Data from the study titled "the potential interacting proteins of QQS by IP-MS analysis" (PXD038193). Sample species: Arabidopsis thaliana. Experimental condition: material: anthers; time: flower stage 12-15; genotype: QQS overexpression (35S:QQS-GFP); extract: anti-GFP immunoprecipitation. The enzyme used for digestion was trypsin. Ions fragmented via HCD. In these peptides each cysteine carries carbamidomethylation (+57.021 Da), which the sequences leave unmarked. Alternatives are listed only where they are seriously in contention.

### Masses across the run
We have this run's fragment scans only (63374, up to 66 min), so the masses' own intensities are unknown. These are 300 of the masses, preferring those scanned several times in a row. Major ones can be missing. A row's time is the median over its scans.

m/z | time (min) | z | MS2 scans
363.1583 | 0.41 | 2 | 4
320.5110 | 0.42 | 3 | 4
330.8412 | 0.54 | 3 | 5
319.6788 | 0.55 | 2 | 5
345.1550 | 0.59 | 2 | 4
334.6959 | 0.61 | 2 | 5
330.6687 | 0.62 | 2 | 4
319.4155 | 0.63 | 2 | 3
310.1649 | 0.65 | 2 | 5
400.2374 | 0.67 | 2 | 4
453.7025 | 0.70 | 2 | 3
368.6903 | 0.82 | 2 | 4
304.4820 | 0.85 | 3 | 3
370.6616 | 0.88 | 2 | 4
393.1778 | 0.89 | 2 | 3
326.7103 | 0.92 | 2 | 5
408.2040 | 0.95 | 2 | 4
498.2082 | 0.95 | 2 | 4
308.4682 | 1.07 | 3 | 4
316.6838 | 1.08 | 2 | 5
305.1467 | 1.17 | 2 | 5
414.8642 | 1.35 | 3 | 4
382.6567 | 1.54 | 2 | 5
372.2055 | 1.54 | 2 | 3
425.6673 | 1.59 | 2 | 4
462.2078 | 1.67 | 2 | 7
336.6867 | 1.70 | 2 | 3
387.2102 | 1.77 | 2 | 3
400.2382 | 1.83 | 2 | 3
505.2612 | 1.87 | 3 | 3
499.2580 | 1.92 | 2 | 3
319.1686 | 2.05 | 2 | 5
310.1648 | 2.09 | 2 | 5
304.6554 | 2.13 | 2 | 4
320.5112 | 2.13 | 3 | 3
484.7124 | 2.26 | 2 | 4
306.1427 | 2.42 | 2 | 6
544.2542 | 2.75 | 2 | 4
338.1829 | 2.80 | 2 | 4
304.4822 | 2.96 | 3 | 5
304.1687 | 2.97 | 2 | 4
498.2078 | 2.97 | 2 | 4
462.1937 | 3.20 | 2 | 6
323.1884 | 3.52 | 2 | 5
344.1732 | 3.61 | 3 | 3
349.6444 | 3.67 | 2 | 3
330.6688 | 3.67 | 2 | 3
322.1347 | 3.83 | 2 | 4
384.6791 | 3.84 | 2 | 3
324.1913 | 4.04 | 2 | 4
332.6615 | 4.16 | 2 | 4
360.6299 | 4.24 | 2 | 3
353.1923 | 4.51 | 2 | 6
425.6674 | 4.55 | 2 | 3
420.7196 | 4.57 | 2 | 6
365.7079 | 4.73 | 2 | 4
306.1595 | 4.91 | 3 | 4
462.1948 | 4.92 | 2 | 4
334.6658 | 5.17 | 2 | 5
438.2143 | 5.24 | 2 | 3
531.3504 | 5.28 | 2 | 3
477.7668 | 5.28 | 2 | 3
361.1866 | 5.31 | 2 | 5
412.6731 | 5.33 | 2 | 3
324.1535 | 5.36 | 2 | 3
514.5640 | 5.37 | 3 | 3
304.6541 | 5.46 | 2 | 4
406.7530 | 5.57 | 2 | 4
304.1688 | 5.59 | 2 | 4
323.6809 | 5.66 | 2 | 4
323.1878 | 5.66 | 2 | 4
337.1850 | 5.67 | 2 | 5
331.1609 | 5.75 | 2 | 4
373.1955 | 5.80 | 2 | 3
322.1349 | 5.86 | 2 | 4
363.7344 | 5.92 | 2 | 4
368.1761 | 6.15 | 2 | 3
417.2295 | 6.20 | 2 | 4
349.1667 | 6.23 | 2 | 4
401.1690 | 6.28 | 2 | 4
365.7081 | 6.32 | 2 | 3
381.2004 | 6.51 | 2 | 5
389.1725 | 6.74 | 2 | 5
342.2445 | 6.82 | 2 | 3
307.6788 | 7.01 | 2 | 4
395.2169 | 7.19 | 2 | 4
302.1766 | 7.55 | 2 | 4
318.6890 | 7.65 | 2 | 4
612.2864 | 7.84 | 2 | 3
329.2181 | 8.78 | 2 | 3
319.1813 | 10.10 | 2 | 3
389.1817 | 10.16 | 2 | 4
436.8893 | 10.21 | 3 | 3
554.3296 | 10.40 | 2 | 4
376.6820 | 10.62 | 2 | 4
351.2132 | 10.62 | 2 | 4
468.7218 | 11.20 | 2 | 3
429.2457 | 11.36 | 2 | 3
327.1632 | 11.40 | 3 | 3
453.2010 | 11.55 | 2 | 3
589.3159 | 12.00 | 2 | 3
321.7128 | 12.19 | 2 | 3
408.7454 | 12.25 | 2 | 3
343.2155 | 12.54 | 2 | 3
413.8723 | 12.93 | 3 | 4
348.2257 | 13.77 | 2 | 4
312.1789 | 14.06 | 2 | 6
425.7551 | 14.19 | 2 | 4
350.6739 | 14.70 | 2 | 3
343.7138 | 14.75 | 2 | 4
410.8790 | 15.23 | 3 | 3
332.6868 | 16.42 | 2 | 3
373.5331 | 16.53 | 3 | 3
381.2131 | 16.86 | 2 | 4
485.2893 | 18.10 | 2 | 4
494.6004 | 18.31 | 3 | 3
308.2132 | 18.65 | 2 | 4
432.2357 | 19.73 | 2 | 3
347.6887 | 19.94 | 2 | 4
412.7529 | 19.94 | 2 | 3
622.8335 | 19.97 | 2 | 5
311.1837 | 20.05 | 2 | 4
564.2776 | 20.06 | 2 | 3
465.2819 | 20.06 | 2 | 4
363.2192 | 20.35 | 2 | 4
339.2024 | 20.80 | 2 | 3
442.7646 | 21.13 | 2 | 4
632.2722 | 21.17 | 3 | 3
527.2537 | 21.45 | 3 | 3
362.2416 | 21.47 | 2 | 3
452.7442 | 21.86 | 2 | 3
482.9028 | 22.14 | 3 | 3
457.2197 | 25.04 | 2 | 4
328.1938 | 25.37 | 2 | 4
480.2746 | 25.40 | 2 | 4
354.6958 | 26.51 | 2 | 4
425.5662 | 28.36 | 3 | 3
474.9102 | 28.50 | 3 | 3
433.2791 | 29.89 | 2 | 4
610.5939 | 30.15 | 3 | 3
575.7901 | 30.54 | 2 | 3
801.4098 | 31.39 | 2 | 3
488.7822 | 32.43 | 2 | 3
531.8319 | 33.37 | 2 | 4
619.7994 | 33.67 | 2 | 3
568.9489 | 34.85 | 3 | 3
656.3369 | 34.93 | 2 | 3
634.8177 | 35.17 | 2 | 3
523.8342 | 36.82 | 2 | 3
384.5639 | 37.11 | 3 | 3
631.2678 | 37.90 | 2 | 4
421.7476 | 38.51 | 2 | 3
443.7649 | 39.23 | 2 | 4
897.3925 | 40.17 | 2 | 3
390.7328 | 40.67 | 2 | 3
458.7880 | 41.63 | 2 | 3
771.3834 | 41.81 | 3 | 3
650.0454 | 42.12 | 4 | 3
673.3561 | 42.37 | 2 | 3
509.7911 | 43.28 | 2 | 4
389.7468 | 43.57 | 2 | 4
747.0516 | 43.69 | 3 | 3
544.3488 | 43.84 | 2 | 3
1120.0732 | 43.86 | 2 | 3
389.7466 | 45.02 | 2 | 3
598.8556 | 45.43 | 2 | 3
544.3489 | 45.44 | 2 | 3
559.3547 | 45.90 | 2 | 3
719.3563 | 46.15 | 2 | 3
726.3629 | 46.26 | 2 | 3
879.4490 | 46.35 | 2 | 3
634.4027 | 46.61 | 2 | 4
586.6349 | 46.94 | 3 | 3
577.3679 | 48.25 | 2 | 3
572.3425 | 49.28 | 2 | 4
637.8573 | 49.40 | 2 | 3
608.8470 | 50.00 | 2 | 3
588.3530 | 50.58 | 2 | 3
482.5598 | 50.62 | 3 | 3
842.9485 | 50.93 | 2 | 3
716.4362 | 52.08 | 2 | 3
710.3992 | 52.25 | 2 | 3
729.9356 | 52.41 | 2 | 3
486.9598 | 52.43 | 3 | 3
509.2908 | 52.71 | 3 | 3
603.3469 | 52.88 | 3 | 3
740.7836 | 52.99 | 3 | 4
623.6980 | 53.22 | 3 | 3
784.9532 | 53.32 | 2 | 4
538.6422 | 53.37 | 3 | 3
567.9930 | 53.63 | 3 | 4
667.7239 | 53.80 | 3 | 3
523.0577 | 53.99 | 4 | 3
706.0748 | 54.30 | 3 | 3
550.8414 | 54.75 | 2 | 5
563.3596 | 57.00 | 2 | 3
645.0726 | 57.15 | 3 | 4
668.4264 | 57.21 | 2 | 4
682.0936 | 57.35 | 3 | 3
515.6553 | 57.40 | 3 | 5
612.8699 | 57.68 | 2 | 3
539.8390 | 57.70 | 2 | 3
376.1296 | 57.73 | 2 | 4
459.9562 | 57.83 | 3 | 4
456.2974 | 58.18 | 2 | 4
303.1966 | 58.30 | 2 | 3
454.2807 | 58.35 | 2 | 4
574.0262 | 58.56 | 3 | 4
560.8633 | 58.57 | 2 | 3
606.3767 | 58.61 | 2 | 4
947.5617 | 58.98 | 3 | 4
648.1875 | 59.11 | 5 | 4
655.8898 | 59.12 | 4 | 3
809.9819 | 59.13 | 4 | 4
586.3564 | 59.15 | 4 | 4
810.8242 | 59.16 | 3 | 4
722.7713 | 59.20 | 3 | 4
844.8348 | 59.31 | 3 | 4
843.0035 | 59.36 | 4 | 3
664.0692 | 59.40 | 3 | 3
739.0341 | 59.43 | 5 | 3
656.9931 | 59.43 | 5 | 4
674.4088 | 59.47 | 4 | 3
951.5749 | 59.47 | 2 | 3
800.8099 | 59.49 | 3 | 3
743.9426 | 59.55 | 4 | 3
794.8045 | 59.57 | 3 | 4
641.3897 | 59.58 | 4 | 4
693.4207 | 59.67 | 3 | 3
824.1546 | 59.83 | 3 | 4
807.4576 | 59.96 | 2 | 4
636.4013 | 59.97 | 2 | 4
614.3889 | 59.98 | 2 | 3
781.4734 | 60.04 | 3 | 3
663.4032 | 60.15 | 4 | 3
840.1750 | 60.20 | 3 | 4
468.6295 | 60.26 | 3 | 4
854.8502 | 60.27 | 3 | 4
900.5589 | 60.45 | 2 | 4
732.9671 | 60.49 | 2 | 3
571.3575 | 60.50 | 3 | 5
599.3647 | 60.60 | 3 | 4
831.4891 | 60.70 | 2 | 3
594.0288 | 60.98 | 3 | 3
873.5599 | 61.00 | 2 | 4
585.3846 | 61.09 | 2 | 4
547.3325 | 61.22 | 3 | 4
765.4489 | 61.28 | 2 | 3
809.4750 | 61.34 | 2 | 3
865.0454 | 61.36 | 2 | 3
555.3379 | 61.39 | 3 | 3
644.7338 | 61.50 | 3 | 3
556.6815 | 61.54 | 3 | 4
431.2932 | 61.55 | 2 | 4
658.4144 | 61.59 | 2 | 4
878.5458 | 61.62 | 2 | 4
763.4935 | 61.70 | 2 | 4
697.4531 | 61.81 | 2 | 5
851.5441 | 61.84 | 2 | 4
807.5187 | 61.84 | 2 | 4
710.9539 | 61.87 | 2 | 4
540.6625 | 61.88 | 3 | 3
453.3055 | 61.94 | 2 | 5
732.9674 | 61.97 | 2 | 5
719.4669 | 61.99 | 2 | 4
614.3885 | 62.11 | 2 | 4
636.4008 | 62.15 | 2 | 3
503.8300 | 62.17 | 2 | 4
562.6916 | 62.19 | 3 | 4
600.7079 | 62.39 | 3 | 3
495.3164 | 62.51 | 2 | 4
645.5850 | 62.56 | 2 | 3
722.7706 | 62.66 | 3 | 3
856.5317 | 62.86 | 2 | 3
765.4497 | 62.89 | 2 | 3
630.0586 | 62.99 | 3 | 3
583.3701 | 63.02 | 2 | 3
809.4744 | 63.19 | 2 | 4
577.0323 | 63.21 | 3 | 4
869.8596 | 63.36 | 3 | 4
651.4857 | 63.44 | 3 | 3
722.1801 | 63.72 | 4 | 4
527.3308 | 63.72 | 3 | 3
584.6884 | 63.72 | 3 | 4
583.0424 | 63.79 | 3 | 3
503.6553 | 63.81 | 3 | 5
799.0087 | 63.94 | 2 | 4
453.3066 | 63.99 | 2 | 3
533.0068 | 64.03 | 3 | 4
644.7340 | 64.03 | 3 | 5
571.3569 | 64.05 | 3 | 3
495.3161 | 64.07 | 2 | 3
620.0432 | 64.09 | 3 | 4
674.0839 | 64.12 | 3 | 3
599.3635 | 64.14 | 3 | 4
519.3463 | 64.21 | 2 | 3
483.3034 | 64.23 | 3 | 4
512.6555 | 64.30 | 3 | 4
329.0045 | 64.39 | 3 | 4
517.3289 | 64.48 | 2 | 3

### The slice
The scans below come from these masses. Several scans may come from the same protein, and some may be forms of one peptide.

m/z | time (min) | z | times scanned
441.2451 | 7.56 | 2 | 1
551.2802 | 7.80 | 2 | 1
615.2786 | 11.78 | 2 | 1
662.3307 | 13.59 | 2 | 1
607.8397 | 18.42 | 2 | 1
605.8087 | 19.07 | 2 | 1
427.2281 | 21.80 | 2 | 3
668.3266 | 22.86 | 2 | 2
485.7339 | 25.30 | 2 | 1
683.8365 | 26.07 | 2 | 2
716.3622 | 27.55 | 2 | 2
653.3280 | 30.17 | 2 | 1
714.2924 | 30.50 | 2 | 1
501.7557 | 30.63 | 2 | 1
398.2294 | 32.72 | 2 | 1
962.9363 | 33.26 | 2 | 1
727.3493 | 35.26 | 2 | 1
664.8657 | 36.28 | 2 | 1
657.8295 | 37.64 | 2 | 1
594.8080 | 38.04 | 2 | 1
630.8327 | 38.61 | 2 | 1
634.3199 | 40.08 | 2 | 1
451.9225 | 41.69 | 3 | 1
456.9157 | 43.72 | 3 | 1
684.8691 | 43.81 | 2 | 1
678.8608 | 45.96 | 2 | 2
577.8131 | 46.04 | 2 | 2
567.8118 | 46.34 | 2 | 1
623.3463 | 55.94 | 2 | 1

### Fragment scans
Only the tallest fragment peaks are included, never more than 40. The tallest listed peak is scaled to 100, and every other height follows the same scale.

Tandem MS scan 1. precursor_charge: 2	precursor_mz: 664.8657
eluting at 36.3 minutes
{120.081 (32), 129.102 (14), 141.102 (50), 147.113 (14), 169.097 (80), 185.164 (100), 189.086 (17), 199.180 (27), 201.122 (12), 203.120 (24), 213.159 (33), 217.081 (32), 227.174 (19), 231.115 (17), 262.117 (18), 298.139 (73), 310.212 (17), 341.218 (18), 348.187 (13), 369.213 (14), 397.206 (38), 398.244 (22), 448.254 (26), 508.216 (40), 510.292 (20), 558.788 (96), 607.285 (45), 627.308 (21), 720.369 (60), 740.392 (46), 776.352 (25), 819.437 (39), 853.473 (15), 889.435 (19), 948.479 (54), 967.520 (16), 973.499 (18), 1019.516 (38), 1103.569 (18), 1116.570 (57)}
Best candidate: VIPAEVLVCGGSK
Estimated probability: 99%
Other candidates: -
Peak labels:
| m/z | ion |
|---|---|
| 129.10 | y1-H2O |
| 141.10 | internal PA-CO |
| 147.11 | y1 |
| 169.10 | internal PA |
| 185.16 | a2 |
| 213.16 | b2 |
| 298.14 | internal PAE |
| 310.21 | b3 |
| 348.19 | y4 |
| 397.21 | internal PAEV |
| 508.22 | y5 |
| 510.29 | b5 |
| 558.79 | y11(2+) |
| 607.29 | y6 |
| 720.37 | y7 |
| 819.44 | y8 |
| 948.48 | y9 |
| 1019.52 | y10 |
| 1116.57 | y11 |

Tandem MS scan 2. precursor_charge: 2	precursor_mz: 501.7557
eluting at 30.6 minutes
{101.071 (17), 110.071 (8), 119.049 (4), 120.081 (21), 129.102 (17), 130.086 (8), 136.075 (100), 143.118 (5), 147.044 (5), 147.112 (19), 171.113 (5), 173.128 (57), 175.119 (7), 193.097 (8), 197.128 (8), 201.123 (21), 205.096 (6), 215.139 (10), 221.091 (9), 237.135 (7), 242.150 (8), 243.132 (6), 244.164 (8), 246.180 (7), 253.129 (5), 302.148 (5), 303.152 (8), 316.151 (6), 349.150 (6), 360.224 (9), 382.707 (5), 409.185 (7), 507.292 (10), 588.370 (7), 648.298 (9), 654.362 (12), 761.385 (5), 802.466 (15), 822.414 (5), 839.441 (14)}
Best candidate: YGQFFNVK
Estimated probability: 99%
Other candidates: -
Peak labels:
| m/z | ion |
|---|---|
| 101.07 | immonium Q |
| 120.08 | immonium F |
| 129.10 | y1-H2O |
| 130.09 | y1-NH3 |
| 136.08 | immonium Y |
| 147.11 | y1 |
| 193.10 | a2 |
| 221.09 | b2 |
| 246.18 | y2 |
| 349.15 | b3 |
| 360.22 | y3 |
| 409.19 | internal FFN |
| 507.29 | y4 |
| 654.36 | y5 |
| 822.41 | y7-NH3 |
| 839.44 | y7 |

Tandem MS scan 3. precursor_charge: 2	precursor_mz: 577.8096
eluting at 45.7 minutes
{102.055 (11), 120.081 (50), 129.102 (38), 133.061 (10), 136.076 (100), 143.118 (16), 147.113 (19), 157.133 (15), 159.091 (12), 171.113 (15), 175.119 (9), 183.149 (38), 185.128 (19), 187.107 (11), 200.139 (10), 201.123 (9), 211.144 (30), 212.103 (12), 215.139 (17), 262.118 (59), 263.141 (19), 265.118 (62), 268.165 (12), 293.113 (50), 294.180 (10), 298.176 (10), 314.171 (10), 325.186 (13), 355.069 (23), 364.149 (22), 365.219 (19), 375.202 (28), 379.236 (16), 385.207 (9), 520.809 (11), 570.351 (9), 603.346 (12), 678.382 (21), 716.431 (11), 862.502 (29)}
Best candidate: YEAIAEIFAK
Estimated probability: 99%
Other candidates: -
Peak labels:
| m/z | ion |
|---|---|
| 102.06 | immonium E |
| 120.08 | immonium F |
| 129.10 | y1-H2O |
| 136.08 | immonium Y |
| 147.11 | y1 |
| 157.13 | internal AI-CO |
| 185.13 | internal AI |
| 200.14 | y2-H2O |
| 201.12 | y2-NH3 |
| 265.12 | a2 |
| 293.11 | b2 |
| 314.17 | internal EAI |
| 364.15 | b3 |
| 365.22 | y3 |
| 385.21 | internal EAIA |
| 678.38 | y6 |
| 862.50 | y8 |

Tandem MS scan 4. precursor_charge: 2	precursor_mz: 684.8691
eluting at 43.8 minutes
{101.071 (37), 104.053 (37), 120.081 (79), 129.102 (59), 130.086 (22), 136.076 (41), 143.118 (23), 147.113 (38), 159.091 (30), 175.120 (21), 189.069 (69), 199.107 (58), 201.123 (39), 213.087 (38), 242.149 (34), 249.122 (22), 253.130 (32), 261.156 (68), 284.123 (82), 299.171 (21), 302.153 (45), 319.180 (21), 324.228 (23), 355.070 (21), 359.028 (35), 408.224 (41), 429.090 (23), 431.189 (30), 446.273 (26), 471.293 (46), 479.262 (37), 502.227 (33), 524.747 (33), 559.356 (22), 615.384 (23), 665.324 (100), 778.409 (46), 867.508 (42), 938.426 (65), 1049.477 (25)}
Best candidate: DPAFAPLLYKPH
Estimated probability: 65%
Other candidates: -
Peak labels:
| m/z | ion |
|---|---|
| 120.08 | immonium F |
| 136.08 | immonium Y |
| 213.09 | b2 |
| 253.13 | y2 |
| 284.12 | b3 |
| 324.23 | internal PLL |
| 431.19 | b4 |
| 502.23 | b5 |
| 615.38 | internal PLLYK |
| 867.51 | y7 |

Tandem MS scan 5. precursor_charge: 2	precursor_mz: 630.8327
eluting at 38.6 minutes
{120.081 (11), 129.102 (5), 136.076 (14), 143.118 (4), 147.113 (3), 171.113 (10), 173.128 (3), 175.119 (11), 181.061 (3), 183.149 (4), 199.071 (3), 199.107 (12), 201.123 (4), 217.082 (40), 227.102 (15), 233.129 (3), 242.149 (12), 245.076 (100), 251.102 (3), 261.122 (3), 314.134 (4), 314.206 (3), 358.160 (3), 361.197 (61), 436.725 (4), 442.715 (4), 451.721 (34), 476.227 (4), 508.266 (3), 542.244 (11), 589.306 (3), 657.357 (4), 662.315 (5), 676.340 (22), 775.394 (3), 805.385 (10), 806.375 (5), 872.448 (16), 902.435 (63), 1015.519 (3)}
Best candidate: VAAFPIGIDSDR
Estimated probability: 90%
Other candidates: -
Peak labels:
| m/z | ion |
|---|---|
| 120.08 | immonium F |
| 143.12 | a2 |
| 171.11 | b2 |
| 175.12 | y1 |
| 242.15 | b3 |
| 436.73 | y8(2+) |
| 662.32 | y6 |
| 775.39 | y7 |
| 872.45 | y8 |

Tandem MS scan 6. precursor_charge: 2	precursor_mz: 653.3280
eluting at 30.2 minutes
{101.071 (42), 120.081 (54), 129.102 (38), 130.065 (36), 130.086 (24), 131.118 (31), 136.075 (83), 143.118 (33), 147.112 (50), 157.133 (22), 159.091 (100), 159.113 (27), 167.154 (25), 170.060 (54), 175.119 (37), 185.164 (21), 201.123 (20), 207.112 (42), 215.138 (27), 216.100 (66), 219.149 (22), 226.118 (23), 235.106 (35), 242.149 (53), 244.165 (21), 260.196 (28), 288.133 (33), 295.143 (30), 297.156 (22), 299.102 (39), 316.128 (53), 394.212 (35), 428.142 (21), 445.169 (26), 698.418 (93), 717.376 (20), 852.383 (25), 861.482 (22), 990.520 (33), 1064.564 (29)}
Best candidate: WEEYPQALAAK
Estimated probability: 90%
Other candidates: -
Peak labels:
| m/z | ion |
|---|---|
| 101.07 | immonium Q |
| 129.10 | y1-H2O |
| 130.09 | y1-NH3 |
| 136.08 | immonium Y |
| 147.11 | y1 |
| 159.09 | immonium W |
| 201.12 | y2-NH3 |
| 288.13 | a2 |
| 297.16 | internal PQA |
| 316.13 | b2 |
| 445.17 | b3 |
| 698.42 | y7 |
| 861.48 | y8 |
| 990.52 | y9 |

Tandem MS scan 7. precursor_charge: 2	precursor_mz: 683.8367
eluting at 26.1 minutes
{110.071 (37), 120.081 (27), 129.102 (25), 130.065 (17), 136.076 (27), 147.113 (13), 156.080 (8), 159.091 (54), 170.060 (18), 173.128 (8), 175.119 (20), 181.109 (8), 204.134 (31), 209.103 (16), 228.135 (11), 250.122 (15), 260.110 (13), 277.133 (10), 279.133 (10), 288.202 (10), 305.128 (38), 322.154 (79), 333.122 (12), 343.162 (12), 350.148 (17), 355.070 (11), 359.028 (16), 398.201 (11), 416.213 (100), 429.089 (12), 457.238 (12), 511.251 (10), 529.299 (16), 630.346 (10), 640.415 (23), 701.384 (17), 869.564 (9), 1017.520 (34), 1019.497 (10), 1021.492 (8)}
Best candidate: WYSTQATLPDGK
Estimated probability: 99%
Other candidates: -
Peak labels:
| m/z | ion |
|---|---|
| 129.10 | y1-H2O |
| 136.08 | immonium Y |
| 147.11 | y1 |
| 159.09 | immonium W |
| 204.13 | y2 |
| 322.15 | a2 |
| 350.15 | b2 |
| 398.20 | y4-H2O |
| 416.21 | y4 |
| 457.24 | y9-NH3(2+) |
| 529.30 | y5 |
| 630.35 | y6 |
| 701.38 | y7 |
| 1017.52 | y10 |

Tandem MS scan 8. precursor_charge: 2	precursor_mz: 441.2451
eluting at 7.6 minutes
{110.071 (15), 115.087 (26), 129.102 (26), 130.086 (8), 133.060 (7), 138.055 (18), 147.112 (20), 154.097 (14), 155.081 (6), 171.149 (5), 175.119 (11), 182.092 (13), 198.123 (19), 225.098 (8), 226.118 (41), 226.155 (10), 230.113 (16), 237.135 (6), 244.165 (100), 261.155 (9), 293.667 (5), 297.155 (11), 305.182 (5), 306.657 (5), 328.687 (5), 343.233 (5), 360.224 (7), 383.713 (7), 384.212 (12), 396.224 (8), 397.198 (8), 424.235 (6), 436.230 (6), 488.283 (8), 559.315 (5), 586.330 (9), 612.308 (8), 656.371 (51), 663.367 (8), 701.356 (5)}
Best candidate: PQPAGAVGGK
Estimated probability: 99%
Other candidates: -
Peak labels:
| m/z | ion |
|---|---|
| 129.10 | y1-H2O |
| 130.09 | y1-NH3 |
| 147.11 | y1 |
| 198.12 | a2 |
| 226.12 | b2 |
| 261.16 | y3 |
| 297.16 | internal QPA |
| 328.69 | y8(2+) |
| 360.22 | y4 |
| 396.22 | internal PAGAV |
| 488.28 | y6 |
| 559.32 | y7 |
| 656.37 | y8 |

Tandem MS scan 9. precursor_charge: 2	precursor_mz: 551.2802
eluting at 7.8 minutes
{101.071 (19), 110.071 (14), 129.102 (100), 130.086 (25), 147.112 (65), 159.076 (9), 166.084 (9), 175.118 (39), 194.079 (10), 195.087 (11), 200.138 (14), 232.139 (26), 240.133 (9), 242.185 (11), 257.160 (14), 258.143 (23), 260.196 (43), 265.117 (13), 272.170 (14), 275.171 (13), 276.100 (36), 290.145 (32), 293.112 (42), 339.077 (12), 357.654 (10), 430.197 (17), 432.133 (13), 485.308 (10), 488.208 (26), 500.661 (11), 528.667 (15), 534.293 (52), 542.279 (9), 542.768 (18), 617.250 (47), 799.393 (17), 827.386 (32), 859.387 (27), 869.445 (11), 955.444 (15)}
Best candidate: RTDDEPLQK
Estimated probability: 99%
Other candidates: -
Peak labels:
| m/z | ion |
|---|---|
| 101.07 | immonium Q |
| 129.10 | y1-H2O |
| 130.09 | y1-NH3 |
| 147.11 | y1 |
| 257.16 | y2-H2O |
| 258.14 | y2-NH3 |
| 275.17 | y2 |
| 357.65 | b6(2+) |
| 485.31 | y4 |
| 488.21 | b4 |
| 542.28 | precursor-H2O(2+) |
| 542.77 | precursor-NH3(2+) |
| 617.25 | b5 |
| 799.39 | a7 |
| 827.39 | b7 |
| 955.44 | b8 |

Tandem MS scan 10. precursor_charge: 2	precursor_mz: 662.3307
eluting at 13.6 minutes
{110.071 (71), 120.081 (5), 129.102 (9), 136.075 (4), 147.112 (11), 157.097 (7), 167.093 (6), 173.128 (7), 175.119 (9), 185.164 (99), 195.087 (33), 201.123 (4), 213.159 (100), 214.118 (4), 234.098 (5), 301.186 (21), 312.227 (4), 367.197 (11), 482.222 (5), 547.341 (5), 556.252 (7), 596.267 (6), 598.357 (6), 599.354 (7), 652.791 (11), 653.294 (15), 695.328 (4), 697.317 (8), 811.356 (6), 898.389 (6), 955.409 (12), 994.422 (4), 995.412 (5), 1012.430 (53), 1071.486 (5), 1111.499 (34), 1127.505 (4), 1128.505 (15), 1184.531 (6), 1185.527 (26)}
Best candidate: VLVGGSNTNDGYK
Estimated probability: 99%
Other candidates: -
Peak labels:
| m/z | ion |
|---|---|
| 129.10 | y1-H2O |
| 136.08 | immonium Y |
| 147.11 | y1 |
| 157.10 | internal VG |
| 185.16 | a2 |
| 213.16 | b2 |
| 214.12 | internal VGG |
| 312.23 | b3 |
| 367.20 | y3 |
| 482.22 | y4 |
| 556.25 | y11(2+) |
| 596.27 | y5 |
| 697.32 | y6 |
| 811.36 | y7 |
| 898.39 | y8 |
| 955.41 | y9 |
| 994.42 | y10-H2O |
| 995.41 | y10-NH3 |
| 1012.43 | y10 |
| 1111.50 | y11 |

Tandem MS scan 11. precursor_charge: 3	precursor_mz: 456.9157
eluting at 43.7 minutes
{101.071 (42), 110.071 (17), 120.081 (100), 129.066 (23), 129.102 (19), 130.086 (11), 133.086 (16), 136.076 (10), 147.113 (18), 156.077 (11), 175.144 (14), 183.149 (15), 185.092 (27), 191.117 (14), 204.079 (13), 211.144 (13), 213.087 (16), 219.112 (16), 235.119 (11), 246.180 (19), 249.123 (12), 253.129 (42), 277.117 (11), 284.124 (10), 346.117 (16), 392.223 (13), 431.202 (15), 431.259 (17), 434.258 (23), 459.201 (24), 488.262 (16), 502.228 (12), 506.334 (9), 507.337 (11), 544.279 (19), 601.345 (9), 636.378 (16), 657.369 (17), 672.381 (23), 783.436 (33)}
Best candidate: DPAFAPLLYKPH
Estimated probability: 99%
Other candidates: -
Peak labels:
| m/z | ion |
|---|---|
| 110.07 | immonium H |
| 120.08 | immonium F |
| 136.08 | immonium Y |
| 156.08 | y1 |
| 183.15 | internal PL-CO |
| 185.09 | a2 |
| 191.12 | y3(2+) |
| 211.14 | internal PL |
| 213.09 | b2 |
| 219.11 | internal AF |
| 235.12 | y2-H2O |
| 253.13 | y2 |
| 284.12 | b3 |
| 434.26 | y7(2+) |
| 502.23 | b5 |
| 657.37 | y5 |

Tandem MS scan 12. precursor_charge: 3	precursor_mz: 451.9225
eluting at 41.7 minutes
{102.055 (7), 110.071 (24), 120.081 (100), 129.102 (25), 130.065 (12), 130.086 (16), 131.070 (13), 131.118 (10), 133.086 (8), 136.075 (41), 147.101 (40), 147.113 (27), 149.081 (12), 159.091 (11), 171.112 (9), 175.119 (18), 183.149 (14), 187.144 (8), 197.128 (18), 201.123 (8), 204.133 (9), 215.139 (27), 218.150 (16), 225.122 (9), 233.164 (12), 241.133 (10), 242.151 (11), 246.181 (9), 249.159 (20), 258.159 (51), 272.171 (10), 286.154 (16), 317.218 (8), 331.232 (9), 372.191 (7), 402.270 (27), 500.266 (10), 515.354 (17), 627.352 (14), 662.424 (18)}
Best candidate: LQLPHFSDAVVK
Estimated probability: 75%
Other candidates: -
Peak labels:
| m/z | ion |
|---|---|
| 110.07 | immonium H |
| 120.08 | immonium F |
| 129.10 | y1-H2O |
| 130.09 | y1-NH3 |
| 147.11 | y1 |
| 225.12 | b2-NH3 |
| 242.15 | b2 |
| 246.18 | y2 |
| 500.27 | y9(2+) |

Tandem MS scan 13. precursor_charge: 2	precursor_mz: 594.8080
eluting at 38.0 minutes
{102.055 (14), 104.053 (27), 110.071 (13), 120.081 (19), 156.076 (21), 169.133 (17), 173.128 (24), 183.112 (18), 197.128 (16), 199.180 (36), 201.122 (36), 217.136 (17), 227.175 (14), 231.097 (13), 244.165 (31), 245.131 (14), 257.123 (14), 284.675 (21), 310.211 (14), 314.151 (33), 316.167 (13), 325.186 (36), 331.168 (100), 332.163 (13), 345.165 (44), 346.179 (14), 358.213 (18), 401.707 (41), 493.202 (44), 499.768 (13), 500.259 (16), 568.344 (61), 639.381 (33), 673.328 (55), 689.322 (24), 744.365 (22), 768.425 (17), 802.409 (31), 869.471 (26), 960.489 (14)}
Best candidate: VTMLAPAFTTH
Estimated probability: 99%
Other candidates: -
Peak labels:
| m/z | ion |
|---|---|
| 104.05 | immonium M |
| 110.07 | immonium H |
| 120.08 | immonium F |
| 156.08 | y1 |
| 173.13 | a2 |
| 183.11 | b2-H2O |
| 201.12 | b2 |
| 257.12 | y2 |
| 314.15 | b3-H2O |
| 316.17 | internal MLA |
| 332.16 | b3 |
| 346.18 | internal TML |
| 673.33 | y6 |
| 744.37 | y7 |

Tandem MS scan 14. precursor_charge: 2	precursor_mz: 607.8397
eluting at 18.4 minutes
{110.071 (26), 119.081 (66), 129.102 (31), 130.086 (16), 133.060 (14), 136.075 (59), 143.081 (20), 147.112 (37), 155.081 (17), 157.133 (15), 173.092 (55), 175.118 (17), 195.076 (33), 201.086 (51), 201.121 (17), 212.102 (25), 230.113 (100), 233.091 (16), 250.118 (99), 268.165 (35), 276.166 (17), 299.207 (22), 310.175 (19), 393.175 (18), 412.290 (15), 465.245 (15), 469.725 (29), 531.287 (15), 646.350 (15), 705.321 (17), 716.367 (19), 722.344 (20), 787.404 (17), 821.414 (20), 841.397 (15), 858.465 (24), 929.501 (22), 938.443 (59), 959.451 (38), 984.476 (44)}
Best candidate: ATLANGQDVVVK
Estimated probability: 90%
Other candidates: -
Peak labels:
| m/z | ion |
|---|---|
| 129.10 | y1-H2O |
| 130.09 | y1-NH3 |
| 147.11 | y1 |
| 155.08 | b2-H2O |
| 173.09 | b2 |
| 268.17 | b3-H2O |
| 858.47 | y8 |
| 929.50 | y9 |
Probable co-eluting peptide: TQYVQENFGK/2 at m/z 607.30, with b2 230.11, b3 393.18, y4 465.25, y6 722.34, y7 821.41, y8 984.48

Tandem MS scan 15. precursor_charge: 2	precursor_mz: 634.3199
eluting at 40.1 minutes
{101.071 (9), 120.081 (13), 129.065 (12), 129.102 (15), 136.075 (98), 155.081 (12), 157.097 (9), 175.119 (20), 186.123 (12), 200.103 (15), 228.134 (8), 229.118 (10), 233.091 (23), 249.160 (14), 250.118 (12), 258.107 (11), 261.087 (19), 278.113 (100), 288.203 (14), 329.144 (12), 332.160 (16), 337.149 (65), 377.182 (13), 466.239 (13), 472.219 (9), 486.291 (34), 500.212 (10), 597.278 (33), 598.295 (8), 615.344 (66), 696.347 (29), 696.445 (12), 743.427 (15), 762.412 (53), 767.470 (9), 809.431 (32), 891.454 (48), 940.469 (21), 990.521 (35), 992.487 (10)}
Best candidate: YNVEFPTELR
Estimated probability: 99%
Other candidates: -
Peak labels:
| m/z | ion |
|---|---|
| 120.08 | immonium F |
| 136.08 | immonium Y |
| 175.12 | y1 |
| 229.12 | internal VE |
| 250.12 | a2 |
| 261.09 | b2-NH3 |
| 278.11 | b2 |
| 288.20 | y2 |
| 377.18 | b3 |
| 615.34 | y5 |
| 762.41 | y6 |
| 891.45 | y7 |
| 990.52 | y8 |
Probable co-eluting peptide: AGAEMLVMAYGR/2 at m/z 634.81, with b2 129.07, b3 200.10, b4 329.14, y4 466.24, y5 597.28, y6 696.35, y7 809.43, y8 940.47

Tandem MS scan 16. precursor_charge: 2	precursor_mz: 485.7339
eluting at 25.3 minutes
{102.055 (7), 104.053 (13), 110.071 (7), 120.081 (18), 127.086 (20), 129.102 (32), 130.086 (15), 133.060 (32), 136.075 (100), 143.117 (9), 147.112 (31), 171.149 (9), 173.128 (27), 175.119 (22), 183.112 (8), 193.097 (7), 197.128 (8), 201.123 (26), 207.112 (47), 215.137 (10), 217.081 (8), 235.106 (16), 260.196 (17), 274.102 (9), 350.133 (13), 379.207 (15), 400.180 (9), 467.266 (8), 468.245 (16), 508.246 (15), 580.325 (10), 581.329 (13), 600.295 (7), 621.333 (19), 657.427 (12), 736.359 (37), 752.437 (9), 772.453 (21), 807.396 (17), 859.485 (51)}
Best candidate: YADIEFGR
Estimated probability: 99%
Other candidates: -
Peak labels:
| m/z | ion |
|---|---|
| 102.06 | immonium E |
| 120.08 | immonium F |
| 136.08 | immonium Y |
| 175.12 | y1 |
| 207.11 | a2 |
| 235.11 | b2 |
| 350.13 | b3 |
| 379.21 | y3 |
| 508.25 | y4 |
| 621.33 | y5 |
| 736.36 | y6 |
| 807.40 | y7 |

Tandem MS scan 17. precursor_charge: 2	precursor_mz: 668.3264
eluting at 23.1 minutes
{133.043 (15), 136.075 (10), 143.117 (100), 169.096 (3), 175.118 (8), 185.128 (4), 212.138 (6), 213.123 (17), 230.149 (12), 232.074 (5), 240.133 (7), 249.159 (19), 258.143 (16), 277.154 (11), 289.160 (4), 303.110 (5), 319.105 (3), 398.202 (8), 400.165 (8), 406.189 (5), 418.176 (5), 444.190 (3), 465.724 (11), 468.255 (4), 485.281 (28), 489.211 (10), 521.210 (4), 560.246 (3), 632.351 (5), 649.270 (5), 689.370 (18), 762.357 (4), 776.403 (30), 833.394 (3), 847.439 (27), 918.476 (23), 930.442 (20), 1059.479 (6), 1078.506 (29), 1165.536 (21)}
Best candidate: IYEPALQDCAR
Estimated probability: 90%
Other candidates: -
Peak labels:
| m/z | ion |
|---|---|
| 133.04 | immonium C(cam) |
| 136.08 | immonium Y |
| 175.12 | y1 |
| 249.16 | a2 |
| 277.15 | b2 |
| 406.19 | b3 |
| 465.72 | y8(2+) |
| 521.21 | y4 |
| 649.27 | y5 |
| 762.36 | y6 |
| 833.39 | y7 |
| 930.44 | b8 |
| 1059.48 | y9 |

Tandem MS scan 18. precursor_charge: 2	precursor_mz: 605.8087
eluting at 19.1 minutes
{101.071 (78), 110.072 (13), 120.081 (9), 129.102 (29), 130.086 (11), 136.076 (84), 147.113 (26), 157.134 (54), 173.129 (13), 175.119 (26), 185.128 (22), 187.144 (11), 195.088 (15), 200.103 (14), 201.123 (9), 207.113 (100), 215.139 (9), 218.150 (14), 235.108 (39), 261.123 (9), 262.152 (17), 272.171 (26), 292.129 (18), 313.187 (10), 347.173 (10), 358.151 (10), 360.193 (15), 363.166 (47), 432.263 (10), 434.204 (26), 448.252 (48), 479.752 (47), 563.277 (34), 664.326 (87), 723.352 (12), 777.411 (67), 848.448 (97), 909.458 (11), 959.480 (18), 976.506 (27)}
Best candidate: AYQALTDSVSR
Estimated probability: 99%
Other candidates: -
Peak labels:
| m/z | ion |
|---|---|
| 101.07 | immonium Q |
| 136.08 | immonium Y |
| 157.13 | internal AL-CO |
| 175.12 | y1 |
| 185.13 | internal AL |
| 187.14 | internal LT-CO |
| 200.10 | internal QA |
| 207.11 | a2 |
| 215.14 | internal LT |
| 235.11 | b2 |
| 262.15 | y2 |
| 292.13 | internal YQ |
| 313.19 | internal QAL |
| 363.17 | b3 |
| 434.20 | b4 |
| 448.25 | y4 |
| 479.75 | y9-H2O(2+) |
| 563.28 | y5 |
| 664.33 | y6 |
| 777.41 | y7 |
| 848.45 | y8 |
| 959.48 | y9-NH3 |
| 976.51 | y9 |

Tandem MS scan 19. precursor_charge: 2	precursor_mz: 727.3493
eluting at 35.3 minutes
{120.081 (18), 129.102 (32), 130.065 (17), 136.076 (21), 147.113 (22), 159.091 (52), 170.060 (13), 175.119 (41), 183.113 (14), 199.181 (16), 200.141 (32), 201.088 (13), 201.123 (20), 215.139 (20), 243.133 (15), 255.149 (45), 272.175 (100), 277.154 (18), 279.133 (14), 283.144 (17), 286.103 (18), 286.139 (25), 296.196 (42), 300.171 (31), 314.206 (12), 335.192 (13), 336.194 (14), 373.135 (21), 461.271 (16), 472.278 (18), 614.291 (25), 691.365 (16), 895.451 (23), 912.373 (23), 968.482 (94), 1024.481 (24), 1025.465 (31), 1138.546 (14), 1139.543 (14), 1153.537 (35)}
Best candidate: WLEEGFTESVQK picked at isotope +1
Estimated probability: 80%
Other candidates: -
Peak labels:
| m/z | ion |
|---|---|
| 120.08 | immonium F |
| 129.10 | y1-H2O |
| 147.11 | y1 |
| 159.09 | immonium W |
| 272.18 | a2 |
| 300.17 | b2 |
| 461.27 | y4 |
| 691.37 | y6 |
| 895.45 | y8 |
| 1153.54 | y10 |

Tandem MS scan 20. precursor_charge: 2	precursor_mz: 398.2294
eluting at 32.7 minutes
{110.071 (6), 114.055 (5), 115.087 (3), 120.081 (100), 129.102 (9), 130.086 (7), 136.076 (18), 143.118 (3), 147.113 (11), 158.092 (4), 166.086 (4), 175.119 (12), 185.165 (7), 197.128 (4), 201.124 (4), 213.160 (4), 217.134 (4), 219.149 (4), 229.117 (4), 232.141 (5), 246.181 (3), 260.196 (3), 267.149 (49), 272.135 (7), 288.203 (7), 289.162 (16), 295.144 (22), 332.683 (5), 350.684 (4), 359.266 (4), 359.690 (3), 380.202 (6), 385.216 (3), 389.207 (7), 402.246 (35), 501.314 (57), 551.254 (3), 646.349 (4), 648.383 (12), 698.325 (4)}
Best candidate: FFVIGGR
Estimated probability: 99%
Other candidates: -
Peak labels:
| m/z | ion |
|---|---|
| 120.08 | immonium F |
| 158.09 | y1-NH3 |
| 175.12 | y1 |
| 185.17 | internal VI-CO |
| 213.16 | internal VI |
| 232.14 | y2 |
| 267.15 | a2 |
| 272.14 | y3-NH3 |
| 289.16 | y3 |
| 295.14 | b2 |
| 385.22 | y4-NH3 |
| 402.25 | y4 |
| 501.31 | y5 |
| 648.38 | y6 |

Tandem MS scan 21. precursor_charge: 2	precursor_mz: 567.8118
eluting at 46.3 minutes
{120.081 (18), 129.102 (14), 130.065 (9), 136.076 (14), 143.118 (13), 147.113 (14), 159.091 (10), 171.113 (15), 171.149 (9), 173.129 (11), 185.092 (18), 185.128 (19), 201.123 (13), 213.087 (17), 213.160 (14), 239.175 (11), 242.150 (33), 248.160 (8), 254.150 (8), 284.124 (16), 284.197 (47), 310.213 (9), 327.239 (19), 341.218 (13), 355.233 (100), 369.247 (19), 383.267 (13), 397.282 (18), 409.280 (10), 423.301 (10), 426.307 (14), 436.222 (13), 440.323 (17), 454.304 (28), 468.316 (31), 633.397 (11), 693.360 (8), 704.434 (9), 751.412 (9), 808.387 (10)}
Best candidate: DPAFAPLLYK
Estimated probability: 85%
Other candidates: -
Peak labels:
| m/z | ion |
|---|---|
| 120.08 | immonium F |
| 129.10 | y1-H2O |
| 136.08 | immonium Y |
| 147.11 | y1 |
| 185.09 | a2 |
| 213.09 | b2 |
| 284.12 | b3 |
| 633.40 | y5 |
| 704.43 | y6 |

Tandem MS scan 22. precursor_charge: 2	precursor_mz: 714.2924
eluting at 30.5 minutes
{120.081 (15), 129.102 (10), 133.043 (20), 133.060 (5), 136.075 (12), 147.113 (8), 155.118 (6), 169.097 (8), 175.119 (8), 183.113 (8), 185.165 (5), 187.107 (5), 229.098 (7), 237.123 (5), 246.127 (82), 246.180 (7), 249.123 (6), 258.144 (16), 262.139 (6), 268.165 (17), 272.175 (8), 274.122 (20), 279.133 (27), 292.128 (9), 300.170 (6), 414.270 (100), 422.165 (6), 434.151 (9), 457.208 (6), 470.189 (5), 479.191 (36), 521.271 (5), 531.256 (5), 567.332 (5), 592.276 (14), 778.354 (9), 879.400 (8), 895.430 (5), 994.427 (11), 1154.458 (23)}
Best candidate: CLCDTWIGCDK
Estimated probability: 99%
Other candidates: -
Peak labels:
| m/z | ion |
|---|---|
| 129.10 | y1-H2O |
| 133.04 | a1 |
| 147.11 | y1 |
| 246.13 | a2 |
| 262.14 | y2 |
| 272.18 | internal WI-CO |
| 274.12 | b2 |
| 300.17 | internal WI |
| 422.17 | y3 |
| 434.15 | b3 |
| 479.19 | y4 |
| 592.28 | y5 |
| 778.35 | y6 |
| 879.40 | y7 |
| 994.43 | y8 |
| 1154.46 | y9 |

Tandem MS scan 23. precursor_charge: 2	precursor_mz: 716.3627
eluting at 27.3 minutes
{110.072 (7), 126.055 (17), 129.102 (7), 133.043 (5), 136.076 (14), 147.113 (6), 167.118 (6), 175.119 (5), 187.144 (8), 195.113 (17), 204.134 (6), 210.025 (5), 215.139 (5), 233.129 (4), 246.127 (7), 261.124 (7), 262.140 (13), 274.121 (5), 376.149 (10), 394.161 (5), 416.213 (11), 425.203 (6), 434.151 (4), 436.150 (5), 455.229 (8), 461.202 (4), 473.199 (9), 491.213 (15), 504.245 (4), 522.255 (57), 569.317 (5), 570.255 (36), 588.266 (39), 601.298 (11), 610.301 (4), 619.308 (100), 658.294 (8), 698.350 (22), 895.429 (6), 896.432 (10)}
Best candidate: MYHSSAIILPDGK
Estimated probability: 90%
Other candidates: -
Peak labels:
| m/z | ion |
|---|---|
| 110.07 | immonium H |
| 129.10 | y1-H2O |
| 136.08 | immonium Y |
| 147.11 | y1 |
| 204.13 | y2 |
| 416.21 | y4 |
| 569.32 | y11(2+) |

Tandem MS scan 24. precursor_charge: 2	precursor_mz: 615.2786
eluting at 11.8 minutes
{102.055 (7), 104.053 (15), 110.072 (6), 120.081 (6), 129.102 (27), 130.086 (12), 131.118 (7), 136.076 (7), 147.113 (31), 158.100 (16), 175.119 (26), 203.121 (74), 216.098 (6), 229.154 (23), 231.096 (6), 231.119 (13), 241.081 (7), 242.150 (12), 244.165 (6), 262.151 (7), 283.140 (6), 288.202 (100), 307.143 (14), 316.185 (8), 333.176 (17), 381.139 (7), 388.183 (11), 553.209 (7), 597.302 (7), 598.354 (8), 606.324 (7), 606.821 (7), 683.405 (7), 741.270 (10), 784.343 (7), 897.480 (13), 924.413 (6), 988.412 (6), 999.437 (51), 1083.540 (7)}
Best candidate: MVGGTTYEESR
Estimated probability: 70%
Other candidates: -
Peak labels:
| m/z | ion |
|---|---|
| 102.06 | immonium E |
| 104.05 | immonium M |
| 136.08 | immonium Y |
| 175.12 | y1 |
| 203.12 | a2 |
| 216.10 | internal GGT |
| 231.12 | b2 |
| 262.15 | y2 |
| 784.34 | y6 |
| 924.41 | y8-H2O |
| 999.44 | y9 |

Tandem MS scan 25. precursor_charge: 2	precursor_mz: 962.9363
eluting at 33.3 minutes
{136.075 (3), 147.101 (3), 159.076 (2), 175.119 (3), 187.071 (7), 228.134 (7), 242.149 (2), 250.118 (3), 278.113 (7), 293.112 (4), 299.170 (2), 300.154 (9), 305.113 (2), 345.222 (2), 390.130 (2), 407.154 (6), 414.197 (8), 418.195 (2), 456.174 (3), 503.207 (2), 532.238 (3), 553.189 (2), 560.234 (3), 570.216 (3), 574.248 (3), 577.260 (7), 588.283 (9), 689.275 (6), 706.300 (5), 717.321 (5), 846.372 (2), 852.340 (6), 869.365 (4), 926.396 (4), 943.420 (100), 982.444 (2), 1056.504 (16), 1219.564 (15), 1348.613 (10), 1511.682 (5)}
Best candidate: DALNYEYIPEEGQNNR
Estimated probability: 99%
Other candidates: -
Peak labels:
| m/z | ion |
|---|---|
| 136.08 | immonium Y |
| 159.08 | a2 |
| 175.12 | y1 |
| 187.07 | b2 |
| 228.13 | internal LN |
| 250.12 | internal NY-CO |
| 278.11 | internal NY |
| 293.11 | internal YE |
| 299.17 | internal ALN |
| 300.15 | b3 |
| 407.15 | internal NYE |
| 414.20 | b4 |
| 456.17 | internal YEY |
| 560.23 | b5-NH3 |
| 570.22 | internal NYEY |
| 577.26 | b5 |
| 588.28 | y5 |
| 689.28 | b6-NH3 |
| 706.30 | b6 |
| 717.32 | y6 |
| 846.37 | y7 |
| 852.34 | b7-NH3 |
| 869.37 | b7 |
| 926.40 | y8-NH3 |
| 943.42 | y8 |
| 982.44 | b8 |
| 1056.50 | y9 |
| 1219.56 | y10 |
| 1348.61 | y11 |
| 1511.68 | y12 |

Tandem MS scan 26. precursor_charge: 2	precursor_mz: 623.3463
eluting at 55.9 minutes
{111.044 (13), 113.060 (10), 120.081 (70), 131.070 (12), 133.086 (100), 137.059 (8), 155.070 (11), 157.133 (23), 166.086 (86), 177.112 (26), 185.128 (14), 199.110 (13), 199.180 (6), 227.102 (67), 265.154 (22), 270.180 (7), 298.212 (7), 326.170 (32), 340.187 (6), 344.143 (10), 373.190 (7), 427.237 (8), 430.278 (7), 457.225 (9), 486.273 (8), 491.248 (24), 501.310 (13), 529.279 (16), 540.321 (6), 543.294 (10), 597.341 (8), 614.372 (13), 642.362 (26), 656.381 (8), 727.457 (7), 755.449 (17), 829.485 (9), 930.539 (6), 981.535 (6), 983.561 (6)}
Best candidate: TVRDVALRCR
Estimated probability: 60%
Other candidates: -
Peak labels:
| m/z | ion |
|---|---|
| 491.25 | y3 |
| 642.36 | b6 |
| 755.45 | b7 |

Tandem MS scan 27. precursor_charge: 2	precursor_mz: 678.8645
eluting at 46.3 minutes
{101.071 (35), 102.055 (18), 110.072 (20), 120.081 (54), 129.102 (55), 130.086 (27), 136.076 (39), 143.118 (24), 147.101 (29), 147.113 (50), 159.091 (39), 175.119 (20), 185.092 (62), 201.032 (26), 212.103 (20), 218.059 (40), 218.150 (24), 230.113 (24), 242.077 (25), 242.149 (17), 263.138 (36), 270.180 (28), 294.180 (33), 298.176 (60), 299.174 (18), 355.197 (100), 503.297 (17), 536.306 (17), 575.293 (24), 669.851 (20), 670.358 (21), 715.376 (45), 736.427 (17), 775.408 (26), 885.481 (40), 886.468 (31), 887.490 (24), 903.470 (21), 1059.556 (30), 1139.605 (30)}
Best candidate: QTEIGLPDWVAK
Estimated probability: 99%
Other candidates: -
Peak labels:
| m/z | ion |
|---|---|
| 101.07 | a1 |
| 102.06 | immonium E |
| 129.10 | y1-H2O |
| 130.09 | y1-NH3 |
| 147.11 | y1 |
| 159.09 | immonium W |
| 212.10 | b2-H2O |
| 218.15 | y2 |
| 230.11 | b2 |
| 503.30 | y4 |
| 669.85 | precursor-H2O(2+) |
| 670.36 | precursor-H2O(2+)+i |
| 715.38 | y6 |
| 885.48 | y8 |

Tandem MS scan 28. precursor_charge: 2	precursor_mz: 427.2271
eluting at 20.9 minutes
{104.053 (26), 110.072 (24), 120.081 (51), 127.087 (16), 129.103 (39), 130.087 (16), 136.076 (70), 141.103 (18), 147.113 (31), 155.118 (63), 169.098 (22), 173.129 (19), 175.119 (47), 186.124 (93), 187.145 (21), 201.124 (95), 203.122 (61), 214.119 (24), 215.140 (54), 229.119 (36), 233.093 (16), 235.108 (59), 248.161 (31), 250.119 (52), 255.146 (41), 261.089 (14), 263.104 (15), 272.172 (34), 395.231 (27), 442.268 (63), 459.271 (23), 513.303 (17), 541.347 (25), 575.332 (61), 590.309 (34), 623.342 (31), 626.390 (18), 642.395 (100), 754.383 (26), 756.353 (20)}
Best candidate: VMEVFTK
Estimated probability: 99%
Other candidates: -
Peak labels:
| m/z | ion |
|---|---|
| 104.05 | immonium M |
| 120.08 | immonium F |
| 129.10 | y1-H2O |
| 130.09 | y1-NH3 |
| 147.11 | y1 |
| 203.12 | a2 |
| 248.16 | y2 |
| 395.23 | y3 |
| 623.34 | y5 |
| 754.38 | y6 |

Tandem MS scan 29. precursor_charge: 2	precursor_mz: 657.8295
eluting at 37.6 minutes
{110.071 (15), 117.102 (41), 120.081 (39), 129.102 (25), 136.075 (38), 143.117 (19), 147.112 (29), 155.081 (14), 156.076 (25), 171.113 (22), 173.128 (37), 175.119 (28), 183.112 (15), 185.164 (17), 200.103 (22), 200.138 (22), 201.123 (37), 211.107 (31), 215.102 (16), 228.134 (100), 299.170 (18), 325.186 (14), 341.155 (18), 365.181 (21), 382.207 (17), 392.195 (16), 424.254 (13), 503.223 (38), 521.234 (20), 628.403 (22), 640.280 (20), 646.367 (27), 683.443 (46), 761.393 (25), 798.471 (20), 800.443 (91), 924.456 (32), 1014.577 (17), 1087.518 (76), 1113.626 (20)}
Best candidate: VQYYDATIWR
Estimated probability: 99%
Other candidates: -
Peak labels:
| m/z | ion |
|---|---|
| 136.08 | immonium Y |
| 175.12 | y1 |
| 200.14 | a2 |
| 211.11 | b2-NH3 |
| 228.13 | b2 |
| 646.37 | y5 |
| 761.39 | y6 |
| 924.46 | y7 |
| 1087.52 | y8 |

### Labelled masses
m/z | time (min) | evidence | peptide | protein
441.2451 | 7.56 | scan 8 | PQPAGAVGGK | Glyoxal oxidase-related protein (F4K172)
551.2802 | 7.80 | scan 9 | RTDDEPLQK | ERDJ2A
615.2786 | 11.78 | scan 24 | MVGGTTYEESR (uncertain) | VPS45, if the peptide is right
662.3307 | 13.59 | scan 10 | VLVGGSNTNDGYK | Glyoxal oxidase-related protein (F4K172)
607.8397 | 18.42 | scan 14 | ATLANGQDVVVK | ABC1 family protein (F4KIJ2)
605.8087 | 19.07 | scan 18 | AYQALTDSVSR | ERDJ2A
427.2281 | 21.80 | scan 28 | VMEVFTK | ERDJ2A
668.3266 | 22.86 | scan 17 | IYEPALQDCAR | Glyoxal oxidase-related protein (F4K172)
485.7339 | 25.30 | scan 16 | YADIEFGR | TPS1
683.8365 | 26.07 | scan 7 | WYSTQATLPDGK | Glyoxal oxidase-related protein (F4K172)
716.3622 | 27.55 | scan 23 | MYHSSAIILPDGK | Glyoxal oxidase-related protein (F4K172)
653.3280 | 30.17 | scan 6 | WEEYPQALAAK | Glyoxal oxidase-related protein (F4K172)
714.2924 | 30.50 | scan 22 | CLCDTWIGCDK | ERDJ2A
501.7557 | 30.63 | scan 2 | YGQFFNVK | Glyoxal oxidase-related protein (F4K172)
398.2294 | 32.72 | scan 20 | FFVIGGR | Glyoxal oxidase-related protein (F4K172)
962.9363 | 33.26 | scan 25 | DALNYEYIPEEGQNNR | Glyoxal oxidase-related protein (F4K172)
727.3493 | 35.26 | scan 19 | WLEEGFTESVQK picked at isotope +1 (uncertain) | At5g58330, if the peptide is right
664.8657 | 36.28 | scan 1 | VIPAEVLVCGGSK | Glyoxal oxidase-related protein (F4K172)
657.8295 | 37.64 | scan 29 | VQYYDATIWR | Glyoxal oxidase-related protein (F4K172)
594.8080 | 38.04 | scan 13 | VTMLAPAFTTH | Glyoxal oxidase-related protein (F4K172)
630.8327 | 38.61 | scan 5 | VAAFPIGIDSDR | TPS1
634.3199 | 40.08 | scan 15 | YNVEFPTELR | Glyoxal oxidase-related protein (F4K172)
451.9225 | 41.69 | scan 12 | LQLPHFSDAVVK (uncertain) | ERDJ2A, if the peptide is right
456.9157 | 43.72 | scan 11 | DPAFAPLLYKPH | Glyoxal oxidase-related protein (F4K172)
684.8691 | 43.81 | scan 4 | DPAFAPLLYKPH (uncertain) | Glyoxal oxidase-related protein (F4K172), if the peptide is right
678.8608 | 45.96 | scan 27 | QTEIGLPDWVAK | BAM9
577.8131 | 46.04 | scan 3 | YEAIAEIFAK | BAM9
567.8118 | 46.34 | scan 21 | DPAFAPLLYK | Glyoxal oxidase-related protein (F4K172)
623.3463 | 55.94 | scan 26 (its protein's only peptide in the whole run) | TVRDVALRCR (uncertain) | hypothetical protein (A0A7G2DSR0), if the peptide is right (rests on one peptide)

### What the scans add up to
- Scans 1, 2, 6, 7, 8, 10, 11, 13, 15, 17, 20, 21, 23, 25 and 29: 15 peptides of Glyoxal oxidase-related protein (At5g19580, F4K172). These scans cover residues 50-59, 102-111, 195-205, 207-241, 324-336, 347-357, 407-418, 436-471, 502-509 and 524-534 of its 594 residues. Scan 4 may belong here too.
- Scans 3 and 27: 2 peptides of Inactive beta-amylase 9 (BAM9, Q8VYW2). These scans cover residues 172-183 and 394-403 of its 536 residues.
- Scans 5 and 16: 2 peptides of Alpha,alpha-trehalose-phosphate synthase [UDP-forming] 1 (TPS1, Q9SYM4). These scans cover residues 326-337 and 722-729 of its 942 residues.
- Scans 9, 18, 22 and 28: 4 peptides of DnaJ protein ERDJ2A (ERDJ2A, Q0WT48). These scans cover residues 147-157, 245-251, 262-270 and 588-598 of its 687 residues. Scan 12 may belong here too.